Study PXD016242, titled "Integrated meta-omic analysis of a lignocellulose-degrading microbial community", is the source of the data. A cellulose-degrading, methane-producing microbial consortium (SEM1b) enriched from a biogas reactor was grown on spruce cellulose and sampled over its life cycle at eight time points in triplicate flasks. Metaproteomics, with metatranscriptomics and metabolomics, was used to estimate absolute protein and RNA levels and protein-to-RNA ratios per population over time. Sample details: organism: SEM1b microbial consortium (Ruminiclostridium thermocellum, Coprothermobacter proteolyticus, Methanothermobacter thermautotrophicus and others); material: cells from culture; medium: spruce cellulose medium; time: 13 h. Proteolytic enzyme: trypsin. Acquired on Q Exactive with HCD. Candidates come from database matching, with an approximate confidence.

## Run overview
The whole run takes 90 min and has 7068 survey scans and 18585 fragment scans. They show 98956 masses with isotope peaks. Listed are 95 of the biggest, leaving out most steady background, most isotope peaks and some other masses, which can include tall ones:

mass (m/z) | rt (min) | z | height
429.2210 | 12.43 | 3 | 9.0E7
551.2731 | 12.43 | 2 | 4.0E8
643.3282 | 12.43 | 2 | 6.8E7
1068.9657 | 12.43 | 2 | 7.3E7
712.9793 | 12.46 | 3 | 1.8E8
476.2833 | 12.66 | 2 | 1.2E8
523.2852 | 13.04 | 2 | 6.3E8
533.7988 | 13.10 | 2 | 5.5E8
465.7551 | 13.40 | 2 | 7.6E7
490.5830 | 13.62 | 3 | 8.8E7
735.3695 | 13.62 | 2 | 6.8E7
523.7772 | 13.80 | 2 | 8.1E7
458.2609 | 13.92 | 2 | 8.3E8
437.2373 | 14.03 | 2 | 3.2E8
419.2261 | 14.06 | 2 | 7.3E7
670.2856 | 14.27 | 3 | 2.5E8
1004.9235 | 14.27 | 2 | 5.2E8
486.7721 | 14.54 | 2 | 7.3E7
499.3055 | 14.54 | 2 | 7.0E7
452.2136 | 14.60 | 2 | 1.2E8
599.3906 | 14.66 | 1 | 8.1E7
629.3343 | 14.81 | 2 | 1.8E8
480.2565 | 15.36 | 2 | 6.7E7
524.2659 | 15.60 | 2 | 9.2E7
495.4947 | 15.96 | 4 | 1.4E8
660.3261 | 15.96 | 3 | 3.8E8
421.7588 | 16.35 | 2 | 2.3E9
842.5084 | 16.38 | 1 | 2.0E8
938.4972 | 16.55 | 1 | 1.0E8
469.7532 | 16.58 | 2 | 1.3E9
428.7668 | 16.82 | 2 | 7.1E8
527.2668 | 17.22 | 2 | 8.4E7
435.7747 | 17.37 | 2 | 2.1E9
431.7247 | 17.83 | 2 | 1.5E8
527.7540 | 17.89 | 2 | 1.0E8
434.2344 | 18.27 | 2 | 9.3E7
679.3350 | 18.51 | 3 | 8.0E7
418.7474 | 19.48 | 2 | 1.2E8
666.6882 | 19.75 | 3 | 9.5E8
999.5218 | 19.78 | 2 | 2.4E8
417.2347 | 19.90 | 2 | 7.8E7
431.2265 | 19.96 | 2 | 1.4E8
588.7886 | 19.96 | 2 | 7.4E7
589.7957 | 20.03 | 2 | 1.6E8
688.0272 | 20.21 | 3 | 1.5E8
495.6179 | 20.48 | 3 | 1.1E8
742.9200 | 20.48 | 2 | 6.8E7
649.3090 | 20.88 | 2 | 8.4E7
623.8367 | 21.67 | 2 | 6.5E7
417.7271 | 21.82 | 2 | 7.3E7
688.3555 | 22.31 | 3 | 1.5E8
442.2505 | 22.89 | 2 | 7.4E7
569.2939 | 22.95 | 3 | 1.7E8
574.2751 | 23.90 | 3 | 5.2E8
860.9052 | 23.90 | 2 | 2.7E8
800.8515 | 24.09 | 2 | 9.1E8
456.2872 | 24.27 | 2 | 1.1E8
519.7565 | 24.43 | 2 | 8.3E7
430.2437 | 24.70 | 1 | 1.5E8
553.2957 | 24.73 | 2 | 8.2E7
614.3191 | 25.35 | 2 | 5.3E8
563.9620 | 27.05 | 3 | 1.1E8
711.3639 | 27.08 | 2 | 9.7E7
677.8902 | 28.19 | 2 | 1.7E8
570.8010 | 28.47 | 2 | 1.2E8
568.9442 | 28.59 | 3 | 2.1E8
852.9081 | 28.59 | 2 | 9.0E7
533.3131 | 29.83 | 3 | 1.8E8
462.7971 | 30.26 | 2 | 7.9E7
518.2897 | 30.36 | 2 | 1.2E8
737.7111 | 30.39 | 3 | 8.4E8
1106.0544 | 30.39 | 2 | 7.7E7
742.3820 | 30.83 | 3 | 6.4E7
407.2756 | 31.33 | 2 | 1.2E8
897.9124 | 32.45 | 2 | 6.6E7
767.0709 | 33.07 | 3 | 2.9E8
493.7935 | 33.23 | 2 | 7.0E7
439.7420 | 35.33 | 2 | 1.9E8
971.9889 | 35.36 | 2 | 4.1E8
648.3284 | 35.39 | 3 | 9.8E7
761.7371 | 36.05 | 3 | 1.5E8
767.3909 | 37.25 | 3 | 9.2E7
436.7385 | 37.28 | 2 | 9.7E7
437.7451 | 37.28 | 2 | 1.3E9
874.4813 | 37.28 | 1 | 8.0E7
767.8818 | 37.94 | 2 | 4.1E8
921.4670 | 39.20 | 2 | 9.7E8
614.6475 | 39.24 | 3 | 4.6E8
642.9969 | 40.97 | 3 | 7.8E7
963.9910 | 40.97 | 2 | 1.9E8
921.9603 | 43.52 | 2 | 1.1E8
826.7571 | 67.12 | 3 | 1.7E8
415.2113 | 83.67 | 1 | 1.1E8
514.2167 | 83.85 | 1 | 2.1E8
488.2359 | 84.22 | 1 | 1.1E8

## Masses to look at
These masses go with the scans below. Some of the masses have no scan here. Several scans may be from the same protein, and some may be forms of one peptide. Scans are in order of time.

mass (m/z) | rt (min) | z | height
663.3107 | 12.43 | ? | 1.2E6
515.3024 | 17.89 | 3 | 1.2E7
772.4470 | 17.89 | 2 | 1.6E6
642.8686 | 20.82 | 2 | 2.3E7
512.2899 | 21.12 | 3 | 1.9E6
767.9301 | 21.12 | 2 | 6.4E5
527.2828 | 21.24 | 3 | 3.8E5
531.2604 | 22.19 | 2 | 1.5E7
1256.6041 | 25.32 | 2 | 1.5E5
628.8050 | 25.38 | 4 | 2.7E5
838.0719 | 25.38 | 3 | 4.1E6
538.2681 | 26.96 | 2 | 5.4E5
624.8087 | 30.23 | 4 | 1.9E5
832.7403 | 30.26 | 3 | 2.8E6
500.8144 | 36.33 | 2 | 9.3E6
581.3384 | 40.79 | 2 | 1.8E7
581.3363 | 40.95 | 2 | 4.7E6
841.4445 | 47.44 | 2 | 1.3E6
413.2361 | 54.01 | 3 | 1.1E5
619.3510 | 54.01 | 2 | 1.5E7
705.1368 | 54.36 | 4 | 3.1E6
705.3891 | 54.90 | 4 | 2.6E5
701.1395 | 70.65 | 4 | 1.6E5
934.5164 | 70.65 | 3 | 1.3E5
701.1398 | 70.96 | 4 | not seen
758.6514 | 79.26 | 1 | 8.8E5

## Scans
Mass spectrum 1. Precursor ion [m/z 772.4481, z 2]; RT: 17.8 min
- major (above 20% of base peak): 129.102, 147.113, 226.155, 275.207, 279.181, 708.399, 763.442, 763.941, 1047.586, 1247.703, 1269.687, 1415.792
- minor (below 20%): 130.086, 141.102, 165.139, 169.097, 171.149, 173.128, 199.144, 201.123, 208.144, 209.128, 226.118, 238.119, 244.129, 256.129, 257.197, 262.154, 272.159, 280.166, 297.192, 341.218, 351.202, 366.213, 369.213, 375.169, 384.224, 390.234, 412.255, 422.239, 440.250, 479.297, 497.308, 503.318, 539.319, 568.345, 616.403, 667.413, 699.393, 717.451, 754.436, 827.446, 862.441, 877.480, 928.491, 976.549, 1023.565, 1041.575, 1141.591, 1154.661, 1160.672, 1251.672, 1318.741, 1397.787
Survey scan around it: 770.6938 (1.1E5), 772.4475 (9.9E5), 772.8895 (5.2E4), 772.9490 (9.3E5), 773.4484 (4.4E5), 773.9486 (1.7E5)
Annotated peaks: y1-H2O 129.10; y1-NH3 130.09; internal PA-CO 141.10; y1 147.11; internal PA 169.10; internal SL-CO 173.13; internal SL 201.12; b2-H2O 208.14; b2-NH3 209.13; b2 226.16; internal PAS-H2O 238.12; internal DK 244.13; internal PAS 256.13; y2-H2O 257.20; internal ASL 272.16; y2 275.21; b3-H2O 279.18; b3-NH3 280.17; b3 297.19; b4-H2O 366.21; internal PASL 369.21; internal C(cam)TL 375.17; b4 384.22; y3 390.23; internal PASLA 440.25; b5-H2O 479.30; b5 497.31; y4 503.32; internal PASLAV 539.32; b6 568.35; y5 616.40; b7 667.41; b13^2 699.39; y13^2 708.40; y6 717.45; parent-H2O^2 763.44; parent-NH3^2 763.94; b8 827.45; y7 877.48; b9 928.49; y8 976.55; b10-H2O 1023.57; b10 1041.58; y9 1047.59; b11 1154.66; y10 1160.67; y11 1247.70; b12-H2O 1251.67; b12 1269.69; y12 1318.74; b13 1397.79; y13 1415.79
Putative IDs: {"KPASLAVC(cam)TLLDKK": 0.99}
Source protein: Hypoxanthine phosphoribosyltransferase (hpt, B5Y900, Coprothermobacter proteolyticus)

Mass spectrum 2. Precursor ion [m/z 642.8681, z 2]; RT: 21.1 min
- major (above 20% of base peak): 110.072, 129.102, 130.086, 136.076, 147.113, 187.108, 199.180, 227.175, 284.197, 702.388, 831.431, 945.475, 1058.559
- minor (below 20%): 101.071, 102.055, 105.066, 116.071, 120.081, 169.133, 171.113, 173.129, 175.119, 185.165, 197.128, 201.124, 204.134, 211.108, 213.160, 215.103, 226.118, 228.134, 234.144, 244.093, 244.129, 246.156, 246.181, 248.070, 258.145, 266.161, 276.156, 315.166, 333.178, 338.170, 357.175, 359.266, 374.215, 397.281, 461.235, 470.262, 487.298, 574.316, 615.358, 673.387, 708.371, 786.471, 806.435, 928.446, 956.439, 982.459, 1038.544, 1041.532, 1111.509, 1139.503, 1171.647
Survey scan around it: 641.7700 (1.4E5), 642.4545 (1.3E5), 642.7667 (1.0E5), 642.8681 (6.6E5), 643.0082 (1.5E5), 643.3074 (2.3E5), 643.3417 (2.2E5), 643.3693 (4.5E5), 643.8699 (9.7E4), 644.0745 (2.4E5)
Annotated peaks: imm. Q 101.07; imm. E 102.06; y1-H2O 129.10; y1-NH3 130.09; y1 147.11; a2 199.18; y2-NH3 201.12; b2 227.18; y6 702.39; y7 831.43; y8-NH3 928.45; y8 945.48; y9-NH3 1041.53; y9 1058.56; y10 1171.65
Putative IDs: {"ILINENQ(deam)LQAK": 0.35, "ILINENQLQ(deam)AK": 0.30, "ILINEN(deam)QLQAK": 0.25}
Source protein: Hypoxanthine phosphoribosyltransferase (hpt, B5Y900, Coprothermobacter proteolyticus)

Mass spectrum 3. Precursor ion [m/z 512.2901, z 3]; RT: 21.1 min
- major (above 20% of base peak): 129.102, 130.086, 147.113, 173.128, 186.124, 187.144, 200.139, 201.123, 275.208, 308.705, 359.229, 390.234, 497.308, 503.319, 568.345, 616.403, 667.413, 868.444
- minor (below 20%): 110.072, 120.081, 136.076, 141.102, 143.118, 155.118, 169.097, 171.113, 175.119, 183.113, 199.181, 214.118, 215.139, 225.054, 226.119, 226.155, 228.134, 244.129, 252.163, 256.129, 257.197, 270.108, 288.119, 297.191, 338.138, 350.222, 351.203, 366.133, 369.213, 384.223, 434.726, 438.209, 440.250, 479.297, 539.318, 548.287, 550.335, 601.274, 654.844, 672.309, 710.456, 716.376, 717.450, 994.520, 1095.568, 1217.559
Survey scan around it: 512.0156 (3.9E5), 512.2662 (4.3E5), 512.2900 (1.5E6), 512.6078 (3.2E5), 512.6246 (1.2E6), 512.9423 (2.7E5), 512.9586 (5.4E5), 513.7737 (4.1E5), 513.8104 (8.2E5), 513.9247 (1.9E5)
Against scan 1, this peptide measures about 9.03 Da lighter. Recurring here: scan 1's b6, b7, y1, y2, y3, y4, y5 and y6. Shifted by that mass: scan 1's y7 to 868.44.
Annotated peaks: y1-H2O 129.10; y1-NH3 130.09; internal PA-CO 141.10; internal AV-CO 143.12; y1 147.11; internal PA 169.10; internal AV 171.11; internal SL-CO 173.13; internal SL-H2O 183.11; internal TL-CO 187.14; internal SL 201.12; internal TL 215.14; b2 226.16; internal DK 244.13; y4^2 252.16; internal PAS 256.13; y2-H2O 257.20; y2 275.21; b3 297.19; y5^2 308.71; y6-H2O^2 350.22; y6^2 359.23; internal C(triox)TL 366.13; internal PASL 369.21; b4 384.22; y3 390.23; y7^2 434.73; internal PASLA 440.25; b5-H2O 479.30; b5 497.31; y4 503.32; internal PASLAV 539.32; b6-H2O 550.34; b6 568.35; y5 616.40; b7 667.41; y6 717.45; y7 868.44
Putative IDs: {"KPASLAVC(triox)TLLDKK": 0.90}
Source protein: Hypoxanthine phosphoribosyltransferase (hpt, B5Y900, Coprothermobacter proteolyticus)

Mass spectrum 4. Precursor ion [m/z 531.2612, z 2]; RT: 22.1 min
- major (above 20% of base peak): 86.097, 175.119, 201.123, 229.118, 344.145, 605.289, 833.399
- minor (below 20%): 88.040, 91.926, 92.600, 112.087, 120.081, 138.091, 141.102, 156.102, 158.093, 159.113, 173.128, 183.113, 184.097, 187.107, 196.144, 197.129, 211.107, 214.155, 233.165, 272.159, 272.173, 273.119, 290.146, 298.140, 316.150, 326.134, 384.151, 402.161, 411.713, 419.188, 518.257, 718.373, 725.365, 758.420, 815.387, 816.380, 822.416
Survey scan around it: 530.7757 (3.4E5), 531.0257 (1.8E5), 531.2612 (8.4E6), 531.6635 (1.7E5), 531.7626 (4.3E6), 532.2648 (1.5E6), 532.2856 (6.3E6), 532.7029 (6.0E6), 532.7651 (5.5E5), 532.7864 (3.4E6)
Annotated peaks: imm. L/I 86.10; a1 88.04; imm. R-NH3 112.09; y1-NH3 158.09; internal SV-CO 159.11; y1 175.12; internal SV 187.11; a2 201.12; b2-H2O 211.11; b2 229.12; y2-NH3 273.12; y2 290.15; a3 316.15; b3-H2O 326.13; b3 344.15; y3-NH3 402.16; y3 419.19; y4 518.26; y5 605.29; y6 718.37; y7-H2O 815.39; y7-NH3 816.38; y7 833.40
Putative IDs: {"DLDISVEDR": 0.99}
Source protein: Hypoxanthine phosphoribosyltransferase (hpt, B5Y900, Coprothermobacter proteolyticus)

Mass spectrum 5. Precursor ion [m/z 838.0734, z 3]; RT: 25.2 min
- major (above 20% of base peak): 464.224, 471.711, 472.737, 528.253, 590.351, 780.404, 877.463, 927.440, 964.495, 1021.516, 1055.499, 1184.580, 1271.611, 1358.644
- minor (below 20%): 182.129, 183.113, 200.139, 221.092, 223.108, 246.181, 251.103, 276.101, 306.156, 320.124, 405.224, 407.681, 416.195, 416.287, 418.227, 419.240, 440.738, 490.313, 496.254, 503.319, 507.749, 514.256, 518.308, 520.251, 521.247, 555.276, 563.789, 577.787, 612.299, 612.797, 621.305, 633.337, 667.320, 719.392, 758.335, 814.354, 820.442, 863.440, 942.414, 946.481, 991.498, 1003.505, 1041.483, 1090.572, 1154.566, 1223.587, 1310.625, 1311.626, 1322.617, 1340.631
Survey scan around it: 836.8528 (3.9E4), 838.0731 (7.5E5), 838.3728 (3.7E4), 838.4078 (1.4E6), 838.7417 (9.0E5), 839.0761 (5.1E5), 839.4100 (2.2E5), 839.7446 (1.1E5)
Annotated peaks: internal YG 221.09; internal SY-CO 223.11; y2 246.18; internal SY 251.10; internal M(ox)Q 276.10; internal PAH 306.16; internal PAHV 405.22; y4 416.29; b4 419.24; b8^2 464.22; a5 490.31; y5 503.32; b5 518.31; internal PAHVD 520.25; b9^2 528.25; b10^2 577.79; y6 590.35; b11-H2O^2 612.30; b11-H2O^2 13C 612.80; b11^2 621.31; b6 633.34; internal PAHVDF 667.32; y7 719.39; b7 780.40; y8 820.44; b8-CH4SO 863.44; y9 877.46; b8 927.44; y10-H2O 946.48; y10 964.50; b9-CH4SO 991.50; y11-H2O 1003.51; y11 1021.52; b9 1055.50; b10-CH4SO 1090.57; b10 1154.57; y12 1184.58; b11-H2O 1223.59; y13 1271.61; b12-H2O 1310.63; b12-H2O 13C 1311.63; y14-H2O 1340.63; y14 1358.64
Putative IDs: {"IPAHVDFM(ox)QVSSYGSGTESSGIVK": 0.99}
Source protein: Hypoxanthine phosphoribosyltransferase (hpt, B5Y900, Coprothermobacter proteolyticus)

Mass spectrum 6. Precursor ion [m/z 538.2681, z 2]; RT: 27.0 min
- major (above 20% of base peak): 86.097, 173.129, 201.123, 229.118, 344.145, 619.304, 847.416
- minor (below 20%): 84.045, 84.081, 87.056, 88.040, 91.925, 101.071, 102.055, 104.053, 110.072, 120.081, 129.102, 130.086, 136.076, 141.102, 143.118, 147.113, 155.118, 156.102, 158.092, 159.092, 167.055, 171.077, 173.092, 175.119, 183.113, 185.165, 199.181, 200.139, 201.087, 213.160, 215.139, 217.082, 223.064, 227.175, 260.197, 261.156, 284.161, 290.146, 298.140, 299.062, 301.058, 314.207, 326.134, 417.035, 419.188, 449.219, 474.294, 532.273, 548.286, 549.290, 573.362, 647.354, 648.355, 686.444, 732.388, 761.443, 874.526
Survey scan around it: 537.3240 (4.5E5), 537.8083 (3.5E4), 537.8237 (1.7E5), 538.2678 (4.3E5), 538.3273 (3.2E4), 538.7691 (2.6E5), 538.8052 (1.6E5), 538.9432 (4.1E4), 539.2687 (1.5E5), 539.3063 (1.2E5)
Against scan 4, the neutral mass is about 14.01 Da heavier. The peaks in common include scan 4's b2, b3, y1 and y2. Shifted by that mass: that scan's y4 to 532.27, y5 to 619.30, y6 to 732.39, y7 to 847.42.
Annotated peaks: imm. L/I 86.10; a1 88.04; y1-NH3 158.09; y1 175.12; a2 201.12; b2 229.12; y2 290.15; b3-H2O 326.13; b3 344.15; y4 532.27; y5 619.30; y6 732.39; y7 847.42
Putative IDs: {"DLDISVE(me)DR": 0.65}
Source protein: Hypoxanthine phosphoribosyltransferase (hpt, B5Y900, Coprothermobacter proteolyticus), if the peptide is right

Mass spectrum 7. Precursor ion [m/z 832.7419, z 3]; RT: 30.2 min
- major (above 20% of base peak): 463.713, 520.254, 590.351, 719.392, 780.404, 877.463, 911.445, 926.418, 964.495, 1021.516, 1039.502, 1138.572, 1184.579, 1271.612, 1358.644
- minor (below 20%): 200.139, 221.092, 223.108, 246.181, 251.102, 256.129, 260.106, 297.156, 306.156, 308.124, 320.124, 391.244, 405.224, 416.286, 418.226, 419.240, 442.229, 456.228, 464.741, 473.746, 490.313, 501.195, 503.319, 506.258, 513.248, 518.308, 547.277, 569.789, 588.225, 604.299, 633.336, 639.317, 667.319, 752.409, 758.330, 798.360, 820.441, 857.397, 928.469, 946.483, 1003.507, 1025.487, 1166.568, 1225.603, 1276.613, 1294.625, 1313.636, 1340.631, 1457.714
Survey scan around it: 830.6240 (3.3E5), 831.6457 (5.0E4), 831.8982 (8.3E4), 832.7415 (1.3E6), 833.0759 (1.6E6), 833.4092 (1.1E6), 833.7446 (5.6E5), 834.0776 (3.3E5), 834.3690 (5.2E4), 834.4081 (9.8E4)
Compared with scan 5, this peptide measures about 15.99 Da lighter. The peaks in common include that scan's y7, y8, y9, y10, y11, y12, y13 and y14. Shifted by that mass, divided by the ion's charge: scan 5's b8 to 911.45, b8^2 to 456.23, b9 to 1039.50, b9^2 to 520.25, b10 to 1138.57.
Annotated peaks: internal YG 221.09; internal SY-CO 223.11; y2 246.18; internal SY 251.10; internal MQ 260.11; internal PAH 306.16; internal SYG 308.12; a4 391.24; internal PAHV 405.22; y4 416.29; b4 419.24; b8^2 456.23; y10-H2O^2 473.75; a5 490.31; y5 503.32; b5 518.31; b9^2 520.25; b10^2 569.79; y6 590.35; b11-H2O^2 604.30; b6 633.34; internal PAHVDF 667.32; y7 719.39; a7 752.41; b7 780.40; y8 820.44; y9 877.46; b8 911.45; y10-H2O 946.48; y10 964.50; y11-H2O 1003.51; y11 1021.52; b9 1039.50; b10 1138.57; y12-H2O 1166.57; y12 1184.58; b11 1225.60; y13 1271.61; b12-H2O 1294.63; y14-H2O 1340.63; y14 1358.64; y15 1457.71
Putative IDs: {"IPAHVDFMQVSSYGSGTESSGIVK": 0.99}
Source protein: Hypoxanthine phosphoribosyltransferase (hpt, B5Y900, Coprothermobacter proteolyticus)

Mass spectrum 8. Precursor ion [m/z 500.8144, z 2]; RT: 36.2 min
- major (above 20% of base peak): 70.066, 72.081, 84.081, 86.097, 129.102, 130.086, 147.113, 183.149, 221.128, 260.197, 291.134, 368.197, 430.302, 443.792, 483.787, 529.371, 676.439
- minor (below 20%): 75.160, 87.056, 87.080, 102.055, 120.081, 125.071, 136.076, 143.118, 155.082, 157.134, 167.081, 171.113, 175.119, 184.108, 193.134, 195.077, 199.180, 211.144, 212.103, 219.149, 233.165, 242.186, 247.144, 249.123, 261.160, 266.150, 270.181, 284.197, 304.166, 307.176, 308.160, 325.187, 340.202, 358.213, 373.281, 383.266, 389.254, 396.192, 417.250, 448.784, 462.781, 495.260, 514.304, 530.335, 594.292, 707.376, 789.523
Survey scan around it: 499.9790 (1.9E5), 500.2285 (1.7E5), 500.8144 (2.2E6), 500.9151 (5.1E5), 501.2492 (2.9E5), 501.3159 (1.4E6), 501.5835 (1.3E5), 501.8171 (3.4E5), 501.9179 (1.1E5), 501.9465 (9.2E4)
Annotated peaks: imm. P 70.07; imm. V 72.08; imm. K-NH3 84.08; imm. L/I 86.10; a1 87.06; imm. F 120.08; y1-H2O 129.10; y1-NH3 130.09; internal GI-CO 143.12; y1 147.11; internal GI 171.11; internal PL-CO 183.15; a2 184.11; b2-NH3 195.08; internal PL 211.14; b2 212.10; internal FV-CO 219.15; internal LF-CO 233.17; y2-H2O 242.19; internal FV 247.14; y2 260.20; internal LF 261.16; internal VGI 270.18; internal GIL 284.20; internal FVG 304.17; b3-H2O 307.18; b3-NH3 308.16; b3 325.19; internal PLF 358.21; y3 373.28; internal VGIL 383.27; internal LFVG 417.25; y4 430.30; y8^2 443.79; internal PLFVG 514.30; y5 529.37; y6 676.44; y7 789.52
Putative IDs: {"NPLFVGILK": 0.99}
Source protein: Hypoxanthine phosphoribosyltransferase (hpt, B5Y900, Coprothermobacter proteolyticus)

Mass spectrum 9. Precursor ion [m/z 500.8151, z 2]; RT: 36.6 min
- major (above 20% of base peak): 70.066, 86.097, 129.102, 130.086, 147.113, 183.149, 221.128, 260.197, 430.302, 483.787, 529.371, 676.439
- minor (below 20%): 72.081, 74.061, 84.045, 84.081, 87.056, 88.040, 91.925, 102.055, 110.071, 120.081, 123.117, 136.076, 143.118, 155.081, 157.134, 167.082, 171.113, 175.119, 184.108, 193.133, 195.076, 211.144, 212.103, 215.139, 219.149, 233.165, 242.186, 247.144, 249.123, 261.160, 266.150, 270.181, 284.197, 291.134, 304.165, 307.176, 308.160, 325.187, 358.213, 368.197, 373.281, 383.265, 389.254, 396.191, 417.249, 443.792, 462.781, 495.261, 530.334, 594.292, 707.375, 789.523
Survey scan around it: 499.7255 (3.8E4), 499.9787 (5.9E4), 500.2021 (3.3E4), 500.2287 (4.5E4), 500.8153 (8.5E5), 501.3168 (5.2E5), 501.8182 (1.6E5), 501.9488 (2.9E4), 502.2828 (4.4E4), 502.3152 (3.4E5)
The same precursor as scan 8 and at about the same time. The peaks in common include that scan's y1, y2, y3, y4, y5, y6, y7 and y8^2.
Annotated peaks: imm. P 70.07; imm. V 72.08; imm. K-NH3 84.08; imm. L/I 86.10; a1 87.06; imm. F 120.08; y1-H2O 129.10; y1-NH3 130.09; internal GI-CO 143.12; y1 147.11; internal GI 171.11; internal PL-CO 183.15; a2 184.11; b2-NH3 195.08; internal PL 211.14; b2 212.10; internal FV-CO 219.15; internal LF-CO 233.17; y2-H2O 242.19; internal FV 247.14; y2 260.20; internal LF 261.16; internal VGI 270.18; internal GIL 284.20; internal FVG 304.17; b3-H2O 307.18; b3-NH3 308.16; b3 325.19; internal PLF 358.21; y3 373.28; internal VGIL 383.27; internal LFVG 417.25; y4 430.30; y8^2 443.79; y5 529.37; y6 676.44; y7 789.52
Putative IDs: {"NPLFVGILK": 0.99}
Source protein: Hypoxanthine phosphoribosyltransferase (hpt, B5Y900, Coprothermobacter proteolyticus)

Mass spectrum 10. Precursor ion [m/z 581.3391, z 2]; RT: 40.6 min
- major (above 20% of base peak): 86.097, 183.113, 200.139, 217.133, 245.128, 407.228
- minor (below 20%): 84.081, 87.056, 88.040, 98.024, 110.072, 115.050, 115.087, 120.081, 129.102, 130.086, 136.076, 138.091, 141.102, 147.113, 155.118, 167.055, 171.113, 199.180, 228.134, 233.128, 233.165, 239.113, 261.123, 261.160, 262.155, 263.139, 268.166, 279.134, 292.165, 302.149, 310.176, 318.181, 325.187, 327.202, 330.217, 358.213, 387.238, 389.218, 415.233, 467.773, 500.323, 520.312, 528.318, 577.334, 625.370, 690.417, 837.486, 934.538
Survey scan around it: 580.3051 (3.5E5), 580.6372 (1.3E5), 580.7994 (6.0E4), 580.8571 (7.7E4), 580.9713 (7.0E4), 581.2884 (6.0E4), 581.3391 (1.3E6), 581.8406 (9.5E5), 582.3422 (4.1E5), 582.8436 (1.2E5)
Annotated peaks: imm. K-NH3 84.08; imm. L/I 86.10; a1 87.06; imm. F 120.08; y1-H2O 129.10; y1-NH3 130.09; imm. Y 136.08; y1 147.11; internal IG 171.11; a2 200.14; internal PF-CO 217.13; b2 228.13; internal PY-CO 233.13; internal FI-CO 233.17; internal PF 245.13; internal PY 261.12; internal FI 261.16; internal GIP 268.17; y2-H2O 292.17; y2 310.18; internal FIG 318.18; b3 325.19; internal LPF 358.21; y3-H2O 389.22; y3 407.23; internal PFIG 415.23; y8^2 467.77; y4 520.31; internal PFIGI 528.32; y5 577.33; internal PFIGIP 625.37; y6 690.42; y7 837.49; y8 934.54
Putative IDs: {"NLPFIGIPYK": 0.99}
Source protein: Hypoxanthine phosphoribosyltransferase (hpt, B5Y900, Coprothermobacter proteolyticus)

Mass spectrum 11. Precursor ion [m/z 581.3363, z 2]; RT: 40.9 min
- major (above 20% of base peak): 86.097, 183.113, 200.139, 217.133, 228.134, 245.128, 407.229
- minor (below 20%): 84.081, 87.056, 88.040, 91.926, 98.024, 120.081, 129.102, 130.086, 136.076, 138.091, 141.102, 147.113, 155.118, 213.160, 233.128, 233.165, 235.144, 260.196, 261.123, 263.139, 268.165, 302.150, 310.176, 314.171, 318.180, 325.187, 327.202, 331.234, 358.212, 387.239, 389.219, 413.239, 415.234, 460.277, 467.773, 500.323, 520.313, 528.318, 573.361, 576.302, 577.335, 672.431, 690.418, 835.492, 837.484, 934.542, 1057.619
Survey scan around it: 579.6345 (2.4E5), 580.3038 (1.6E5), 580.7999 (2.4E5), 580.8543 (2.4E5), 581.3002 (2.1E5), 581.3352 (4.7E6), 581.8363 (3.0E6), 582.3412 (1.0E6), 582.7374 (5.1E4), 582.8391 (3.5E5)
Same precursor as scan 10 and at about the same time. Shared peaks include scan 10's y2, y3, y4, y5, y6, y7, y8 and y8^2.
Annotated peaks: imm. K-NH3 84.08; imm. L/I 86.10; a1 87.06; imm. F 120.08; y1-H2O 129.10; y1-NH3 130.09; imm. Y 136.08; y1 147.11; a2 200.14; internal PF-CO 217.13; b2 228.13; internal PY-CO 233.13; internal PF 245.13; internal PY 261.12; internal GIP 268.17; y2 310.18; internal FIG 318.18; b3 325.19; internal LPF 358.21; y3-H2O 389.22; y3 407.23; internal PFIG 415.23; y8^2 467.77; y4 520.31; internal PFIGI 528.32; y5 577.34; y6 690.42; y7 837.48; y8 934.54
Putative IDs: {"NLPFIGIPYK": 0.99}
Source protein: Hypoxanthine phosphoribosyltransferase (hpt, B5Y900, Coprothermobacter proteolyticus)

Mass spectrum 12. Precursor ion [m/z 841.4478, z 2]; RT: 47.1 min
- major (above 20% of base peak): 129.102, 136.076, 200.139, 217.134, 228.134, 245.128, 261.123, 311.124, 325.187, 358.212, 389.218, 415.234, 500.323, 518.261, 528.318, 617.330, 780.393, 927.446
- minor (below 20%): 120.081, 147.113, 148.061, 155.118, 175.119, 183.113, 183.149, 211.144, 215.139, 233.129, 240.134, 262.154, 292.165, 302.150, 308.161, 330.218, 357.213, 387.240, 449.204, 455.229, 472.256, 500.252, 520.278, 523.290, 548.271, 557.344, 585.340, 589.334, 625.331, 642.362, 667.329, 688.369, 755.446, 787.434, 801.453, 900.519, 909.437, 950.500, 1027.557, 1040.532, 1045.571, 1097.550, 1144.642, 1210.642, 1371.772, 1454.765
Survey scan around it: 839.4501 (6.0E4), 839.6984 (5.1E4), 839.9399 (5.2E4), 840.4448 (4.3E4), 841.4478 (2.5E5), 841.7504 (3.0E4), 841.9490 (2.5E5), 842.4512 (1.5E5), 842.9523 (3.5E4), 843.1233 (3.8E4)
Compared with scan 10, the neutral mass is about 520.22 Da heavier. Shared peaks include that scan's b2 and b3. Shifted by that mass: that scan's y1 to 667.33 (y5 here), y3 to 927.45 (y7 here), y4 to 1040.53 (y8 here), y5 to 1097.55 (y9 here), y6 to 1210.64 (y10 here).
Annotated peaks: imm. F 120.08; imm. Y 136.08; y1 148.06; a2 200.14; b2 228.13; b3-NH3 308.16; y2 311.12; b3 325.19; internal KEV 357.21; internal LPF 358.21; internal PYK 389.22; internal PFIG 415.23; b4-NH3 455.23; b4 472.26; internal PYKE 518.26; internal YKEV 520.28; internal PFIGI 528.32; a5 557.34; b5 585.34; internal PYKEV 617.33; b6-NH3 625.33; b6 642.36; y5 667.33; b7 755.45; internal PYKEVY 780.39; y7-H2O 909.44; y7 927.45; y8 1040.53; y9 1097.55; y10 1210.64; b12 1371.77; y12 1454.77
Putative IDs: {"NLPFIGIPYKEVYE": 0.99}
Source protein: Hypoxanthine phosphoribosyltransferase (hpt, B5Y900, Coprothermobacter proteolyticus)

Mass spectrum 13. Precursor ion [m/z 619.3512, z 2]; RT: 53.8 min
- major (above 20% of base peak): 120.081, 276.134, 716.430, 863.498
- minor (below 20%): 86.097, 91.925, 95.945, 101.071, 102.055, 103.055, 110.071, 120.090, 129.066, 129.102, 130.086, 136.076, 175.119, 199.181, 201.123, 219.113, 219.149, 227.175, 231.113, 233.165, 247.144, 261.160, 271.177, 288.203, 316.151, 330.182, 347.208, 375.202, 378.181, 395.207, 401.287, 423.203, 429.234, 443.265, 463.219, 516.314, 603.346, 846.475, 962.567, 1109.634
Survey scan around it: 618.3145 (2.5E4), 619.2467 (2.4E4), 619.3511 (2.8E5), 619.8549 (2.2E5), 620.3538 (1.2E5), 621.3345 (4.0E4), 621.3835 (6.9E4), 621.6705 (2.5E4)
Annotated peaks: imm. L/I 86.10; a2 101.07; imm. F 120.08; b2 129.07; y1 175.12; internal LI-CO 199.18; internal LS 201.12; internal AF 219.11; internal FV-CO 219.15; internal LI 227.18; internal FL-CO 233.17; internal FV 247.14; internal FL 261.16; y2-NH3 271.18; b3 276.13; y2 288.20; internal LSD 316.15; a4 347.21; b4 375.20; y3 401.29; internal LSDL 429.23; internal FLSD 463.22; y4 516.31; y5 603.35; y6 716.43; y7-NH3 846.48; y7 863.50; y8 962.57; y9 1109.63
Putative IDs: {"GAFVFLSDLIR": 0.99}
Source protein: Hypoxanthine phosphoribosyltransferase (hpt, B5Y900, Coprothermobacter proteolyticus)

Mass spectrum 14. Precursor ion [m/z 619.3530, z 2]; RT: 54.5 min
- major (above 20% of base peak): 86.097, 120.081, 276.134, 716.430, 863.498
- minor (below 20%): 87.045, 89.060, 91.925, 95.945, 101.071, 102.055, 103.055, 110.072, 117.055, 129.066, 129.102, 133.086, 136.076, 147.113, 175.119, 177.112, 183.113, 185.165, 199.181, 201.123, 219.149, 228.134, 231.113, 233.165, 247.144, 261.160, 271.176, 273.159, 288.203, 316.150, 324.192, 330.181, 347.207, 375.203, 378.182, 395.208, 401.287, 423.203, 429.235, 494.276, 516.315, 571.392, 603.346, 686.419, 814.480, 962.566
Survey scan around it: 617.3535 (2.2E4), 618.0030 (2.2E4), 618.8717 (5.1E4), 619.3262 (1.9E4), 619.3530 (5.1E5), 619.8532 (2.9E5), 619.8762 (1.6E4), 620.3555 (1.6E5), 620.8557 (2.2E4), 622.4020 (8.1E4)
The same precursor as scan 13. Shared peaks include scan 13's y1, y2, y3, y4, y5, y6, y7 and y8.
Annotated peaks: imm. L/I 86.10; a2 101.07; imm. F 120.08; b2 129.07; y1 175.12; internal LS-H2O 183.11; internal LS 201.12; internal FV-CO 219.15; internal FL-CO 233.17; internal FV 247.14; internal FL 261.16; y2-NH3 271.18; b3 276.13; y2 288.20; internal LSD 316.15; a4 347.21; b4 375.20; y3 401.29; internal LSDL 429.24; y4 516.32; y5 603.35; y6 716.43; y7 863.50; y8 962.57
Putative IDs: {"GAFVFLSDLIR": 0.99}
Source protein: Hypoxanthine phosphoribosyltransferase (hpt, B5Y900, Coprothermobacter proteolyticus)

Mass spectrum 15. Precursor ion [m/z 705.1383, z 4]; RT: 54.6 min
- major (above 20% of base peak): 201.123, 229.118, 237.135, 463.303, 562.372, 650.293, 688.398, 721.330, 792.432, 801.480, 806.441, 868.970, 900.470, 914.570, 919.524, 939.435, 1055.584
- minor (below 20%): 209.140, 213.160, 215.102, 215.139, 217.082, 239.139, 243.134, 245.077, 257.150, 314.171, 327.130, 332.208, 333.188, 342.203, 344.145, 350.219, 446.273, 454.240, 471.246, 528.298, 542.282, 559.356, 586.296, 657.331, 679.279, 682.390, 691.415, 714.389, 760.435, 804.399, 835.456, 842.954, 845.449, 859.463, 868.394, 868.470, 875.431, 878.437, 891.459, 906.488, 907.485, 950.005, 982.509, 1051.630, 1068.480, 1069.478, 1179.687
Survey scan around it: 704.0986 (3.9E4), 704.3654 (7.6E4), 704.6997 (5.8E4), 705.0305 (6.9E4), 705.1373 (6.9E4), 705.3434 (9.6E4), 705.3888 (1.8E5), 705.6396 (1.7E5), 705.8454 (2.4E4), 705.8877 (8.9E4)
Annotated peaks: internal VT 201.12; a2 209.14; internal VI 213.16; internal VD 215.10; internal LE-CO 215.14; internal DT 217.08; internal VE 229.12; b2 237.14; internal LE 243.13; internal ED 245.08; b3-H2O 332.21; y3 333.19; internal IVE 342.20; internal VED 344.15; b3 350.22; y4 446.27; b4 463.30; y5 559.36; b5 562.37; y12-CH4SO^2 682.39; y6 688.40; b6 691.42; y12^2 714.39; y14-CH4SO^2 760.44; y14^2 792.43; y7 801.48; b7 806.44; y15^2 842.95; y16-CH4SO^2 868.47; y16-CH4SO^2 13C 868.97; y16-H2O^2 891.46; y16^2 900.47; y8 914.57; b8 919.52; y17^2 950.01; y9 1051.63; y10 1179.69
Putative IDs: {"HVIIVEDIVDTGVTM(ox)QHLLELLSAR": 0.99}
Source protein: Hypoxanthine phosphoribosyltransferase (hpt, B5Y900, Coprothermobacter proteolyticus)

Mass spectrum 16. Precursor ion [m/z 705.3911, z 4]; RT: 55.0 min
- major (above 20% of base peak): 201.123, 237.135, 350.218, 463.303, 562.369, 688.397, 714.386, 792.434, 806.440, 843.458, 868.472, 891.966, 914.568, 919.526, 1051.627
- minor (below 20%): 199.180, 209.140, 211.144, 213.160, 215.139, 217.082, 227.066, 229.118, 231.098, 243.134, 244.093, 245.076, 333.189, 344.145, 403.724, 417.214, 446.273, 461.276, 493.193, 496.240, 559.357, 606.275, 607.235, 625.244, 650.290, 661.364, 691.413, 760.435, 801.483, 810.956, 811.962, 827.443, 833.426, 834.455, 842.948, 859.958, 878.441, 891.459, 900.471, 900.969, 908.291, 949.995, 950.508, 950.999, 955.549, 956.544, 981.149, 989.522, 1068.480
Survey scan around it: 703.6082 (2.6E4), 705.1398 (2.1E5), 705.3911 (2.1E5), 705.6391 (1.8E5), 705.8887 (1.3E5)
Annotated peaks: internal VT 201.12; a2 209.14; internal VI 213.16; internal LE-CO 215.14; internal DT 217.08; internal ED-H2O 227.07; internal VE 229.12; b2 237.14; internal LE 243.13; internal ED 245.08; y3 333.19; internal VED 344.15; b3 350.22; b7^2 403.72; y4 446.27; b4 463.30; y5 559.36; b5 562.37; y6 688.40; b6 691.41; y12^2 714.39; y14-CH4SO^2 760.44; y14^2 792.43; y7 801.48; b7 806.44; y16-CH4SO^2 868.47; y16-H2O^2 891.46; y16-H2O^2 13C 891.97; y16^2 900.47; y16^2 13C 900.97; y8 914.57; b8 919.53; y9 1051.63
Putative IDs: {"HVIIVEDIVDTGVTM(ox)QHLLELLSAR with an M+1 precursor": 0.99}
Source protein: Hypoxanthine phosphoribosyltransferase (hpt, B5Y900, Coprothermobacter proteolyticus)

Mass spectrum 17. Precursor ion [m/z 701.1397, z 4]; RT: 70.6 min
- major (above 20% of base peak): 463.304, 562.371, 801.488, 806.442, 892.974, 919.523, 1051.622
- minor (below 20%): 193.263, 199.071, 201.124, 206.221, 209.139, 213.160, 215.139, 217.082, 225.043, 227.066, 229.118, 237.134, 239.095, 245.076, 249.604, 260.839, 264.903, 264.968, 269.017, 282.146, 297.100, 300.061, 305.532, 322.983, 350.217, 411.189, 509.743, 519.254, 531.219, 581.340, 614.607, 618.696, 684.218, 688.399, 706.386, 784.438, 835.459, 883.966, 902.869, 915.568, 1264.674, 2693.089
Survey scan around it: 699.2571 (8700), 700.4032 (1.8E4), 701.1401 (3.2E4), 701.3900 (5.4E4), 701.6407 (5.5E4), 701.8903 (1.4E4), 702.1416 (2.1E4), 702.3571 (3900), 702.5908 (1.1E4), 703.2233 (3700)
Relative to scan 15, the neutral mass is about 15.99 Da lighter. The peaks in common include that scan's b3, b4, b5, b7, b8, y6, y7 and y9. Shifted by that mass, divided by the ion's charge: scan 15's y12^2 to 706.39, y14^2 to 784.44.
Annotated peaks: internal DT-H2O 199.07; internal VT 201.12; a2 209.14; internal VI 213.16; internal DT 217.08; internal ED-H2O 227.07; internal VE 229.12; b2 237.13; internal ED 245.08; b3 350.22; b4 463.30; b5 562.37; y10-H2O^2 581.34; y6 688.40; y12^2 706.39; y14^2 784.44; y7 801.49; b7 806.44; y16-NH3^2 883.97; b8 919.52; y9 1051.62
Putative IDs: {"HVIIVEDIVDTGVTMQHLLELLSAR": 0.90}
Source protein: Hypoxanthine phosphoribosyltransferase (hpt, B5Y900, Coprothermobacter proteolyticus)

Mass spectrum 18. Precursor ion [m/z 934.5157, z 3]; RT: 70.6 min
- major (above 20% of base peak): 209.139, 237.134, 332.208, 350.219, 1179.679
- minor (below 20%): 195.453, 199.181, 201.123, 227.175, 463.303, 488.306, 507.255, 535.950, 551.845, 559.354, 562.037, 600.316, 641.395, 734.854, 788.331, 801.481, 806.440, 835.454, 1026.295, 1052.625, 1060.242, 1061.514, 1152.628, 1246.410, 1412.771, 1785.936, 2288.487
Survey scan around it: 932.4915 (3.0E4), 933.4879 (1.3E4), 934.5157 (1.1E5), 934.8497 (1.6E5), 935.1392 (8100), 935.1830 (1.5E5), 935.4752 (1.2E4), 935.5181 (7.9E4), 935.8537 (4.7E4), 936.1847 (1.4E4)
Same neutral mass as scan 17, in a different charge state and at about the same time. Recurring here: scan 17's b2, b3, b4, b7 and y7.
Annotated peaks: internal II-CO 199.18; internal VT 201.12; a2 209.14; internal II 227.18; b2 237.13; b3-H2O 332.21; b3 350.22; b4 463.30; y5 559.35; y7 801.48; b7 806.44; y10 1179.68
Putative IDs: {"HVIIVEDIVDTGVTMQHLLELLSAR": 0.90}
Source protein: Hypoxanthine phosphoribosyltransferase (hpt, B5Y900, Coprothermobacter proteolyticus)

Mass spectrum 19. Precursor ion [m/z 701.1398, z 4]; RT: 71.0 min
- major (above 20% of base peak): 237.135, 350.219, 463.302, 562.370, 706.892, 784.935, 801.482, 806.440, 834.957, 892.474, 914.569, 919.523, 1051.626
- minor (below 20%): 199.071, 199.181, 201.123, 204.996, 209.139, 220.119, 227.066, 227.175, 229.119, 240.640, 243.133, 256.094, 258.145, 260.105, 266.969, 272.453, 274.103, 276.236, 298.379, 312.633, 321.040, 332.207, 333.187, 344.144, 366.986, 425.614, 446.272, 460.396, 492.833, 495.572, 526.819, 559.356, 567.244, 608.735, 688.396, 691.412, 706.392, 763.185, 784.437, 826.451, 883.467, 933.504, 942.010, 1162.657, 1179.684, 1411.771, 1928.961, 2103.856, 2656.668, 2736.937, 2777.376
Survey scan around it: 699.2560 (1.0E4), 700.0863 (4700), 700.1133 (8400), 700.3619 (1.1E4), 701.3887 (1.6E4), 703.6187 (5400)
The same precursor as scan 17 and at about the same time. Recurring here: that scan's b5, b7, b8, y6, y7, y9, y12^2 and y14^2.
Annotated peaks: internal II-CO 199.18; internal VT 201.12; a2 209.14; internal II 227.18; internal VE 229.12; b2 237.14; internal LE 243.13; internal DTG-H2O 256.09; internal TGV 258.15; internal MQ 260.11; internal DTG 274.10; b3-H2O 332.21; y3 333.19; internal VED 344.14; b3 350.22; y4 446.27; b4 463.30; y5 559.36; b5 562.37; y6 688.40; b6 691.41; y12^2 706.39; y14^2 784.44; y7 801.48; b7 806.44; y15-NH3^2 826.45; y15^2 834.96; y16-H2O^2 883.47; y16^2 892.47; y8 914.57; b8 919.52; y17^2 942.01; y9 1051.63; y10-NH3 1162.66; y10 1179.68; y12 1411.77
Putative IDs: {"HVIIVEDIVDTGVTMQHLLELLSAR": 0.99}
Source protein: Hypoxanthine phosphoribosyltransferase (hpt, B5Y900, Coprothermobacter proteolyticus)

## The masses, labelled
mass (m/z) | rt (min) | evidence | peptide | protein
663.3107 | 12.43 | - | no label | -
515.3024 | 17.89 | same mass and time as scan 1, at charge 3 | KPASLAVC(cam)TLLDKK | hpt
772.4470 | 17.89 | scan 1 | KPASLAVC(cam)TLLDKK | hpt
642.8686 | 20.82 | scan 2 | ILINENQ(deam)LQAK (site uncertain) | hpt
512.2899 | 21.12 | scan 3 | KPASLAVC(triox)TLLDKK | hpt
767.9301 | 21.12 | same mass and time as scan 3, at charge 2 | KPASLAVC(triox)TLLDKK | hpt
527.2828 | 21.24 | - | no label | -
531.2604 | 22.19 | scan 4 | DLDISVEDR | hpt
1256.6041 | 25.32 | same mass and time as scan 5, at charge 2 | IPAHVDFM(ox)QVSSYGSGTESSGIVK | hpt
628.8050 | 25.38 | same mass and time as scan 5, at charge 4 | IPAHVDFM(ox)QVSSYGSGTESSGIVK | hpt
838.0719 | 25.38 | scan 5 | IPAHVDFM(ox)QVSSYGSGTESSGIVK | hpt
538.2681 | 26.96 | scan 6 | DLDISVE(me)DR (uncertain) | hpt, if the peptide is right
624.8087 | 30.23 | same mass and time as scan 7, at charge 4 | IPAHVDFMQVSSYGSGTESSGIVK | hpt
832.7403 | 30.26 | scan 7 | IPAHVDFMQVSSYGSGTESSGIVK | hpt
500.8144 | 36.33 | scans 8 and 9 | NPLFVGILK | hpt
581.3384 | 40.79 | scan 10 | NLPFIGIPYK | hpt
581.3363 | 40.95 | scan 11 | NLPFIGIPYK | hpt
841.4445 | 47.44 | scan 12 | NLPFIGIPYKEVYE | hpt
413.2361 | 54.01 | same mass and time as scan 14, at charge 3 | GAFVFLSDLIR | hpt
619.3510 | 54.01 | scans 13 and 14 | GAFVFLSDLIR | hpt
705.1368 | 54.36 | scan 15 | HVIIVEDIVDTGVTM(ox)QHLLELLSAR | hpt
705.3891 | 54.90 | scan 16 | HVIIVEDIVDTGVTM(ox)QHLLELLSAR with an M+1 precursor | hpt
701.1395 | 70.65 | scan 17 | HVIIVEDIVDTGVTMQHLLELLSAR | hpt
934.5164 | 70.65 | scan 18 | HVIIVEDIVDTGVTMQHLLELLSAR | hpt
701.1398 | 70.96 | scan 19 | HVIIVEDIVDTGVTMQHLLELLSAR | hpt
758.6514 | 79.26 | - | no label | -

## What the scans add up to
- Scans 1, 2, 3, 4, 5, 7, 8, 9, 10, 11, 12, 13, 14, 15, 16, 17, 18 and 19: 9 peptides of Hypoxanthine phosphoribosyltransferase (hpt, B5Y900, Coprothermobacter proteolyticus). These scans cover residues 12-22, 38-57, 61-84, 88-135 and 169-182 of its 182 residues. Scan 6 may belong here too.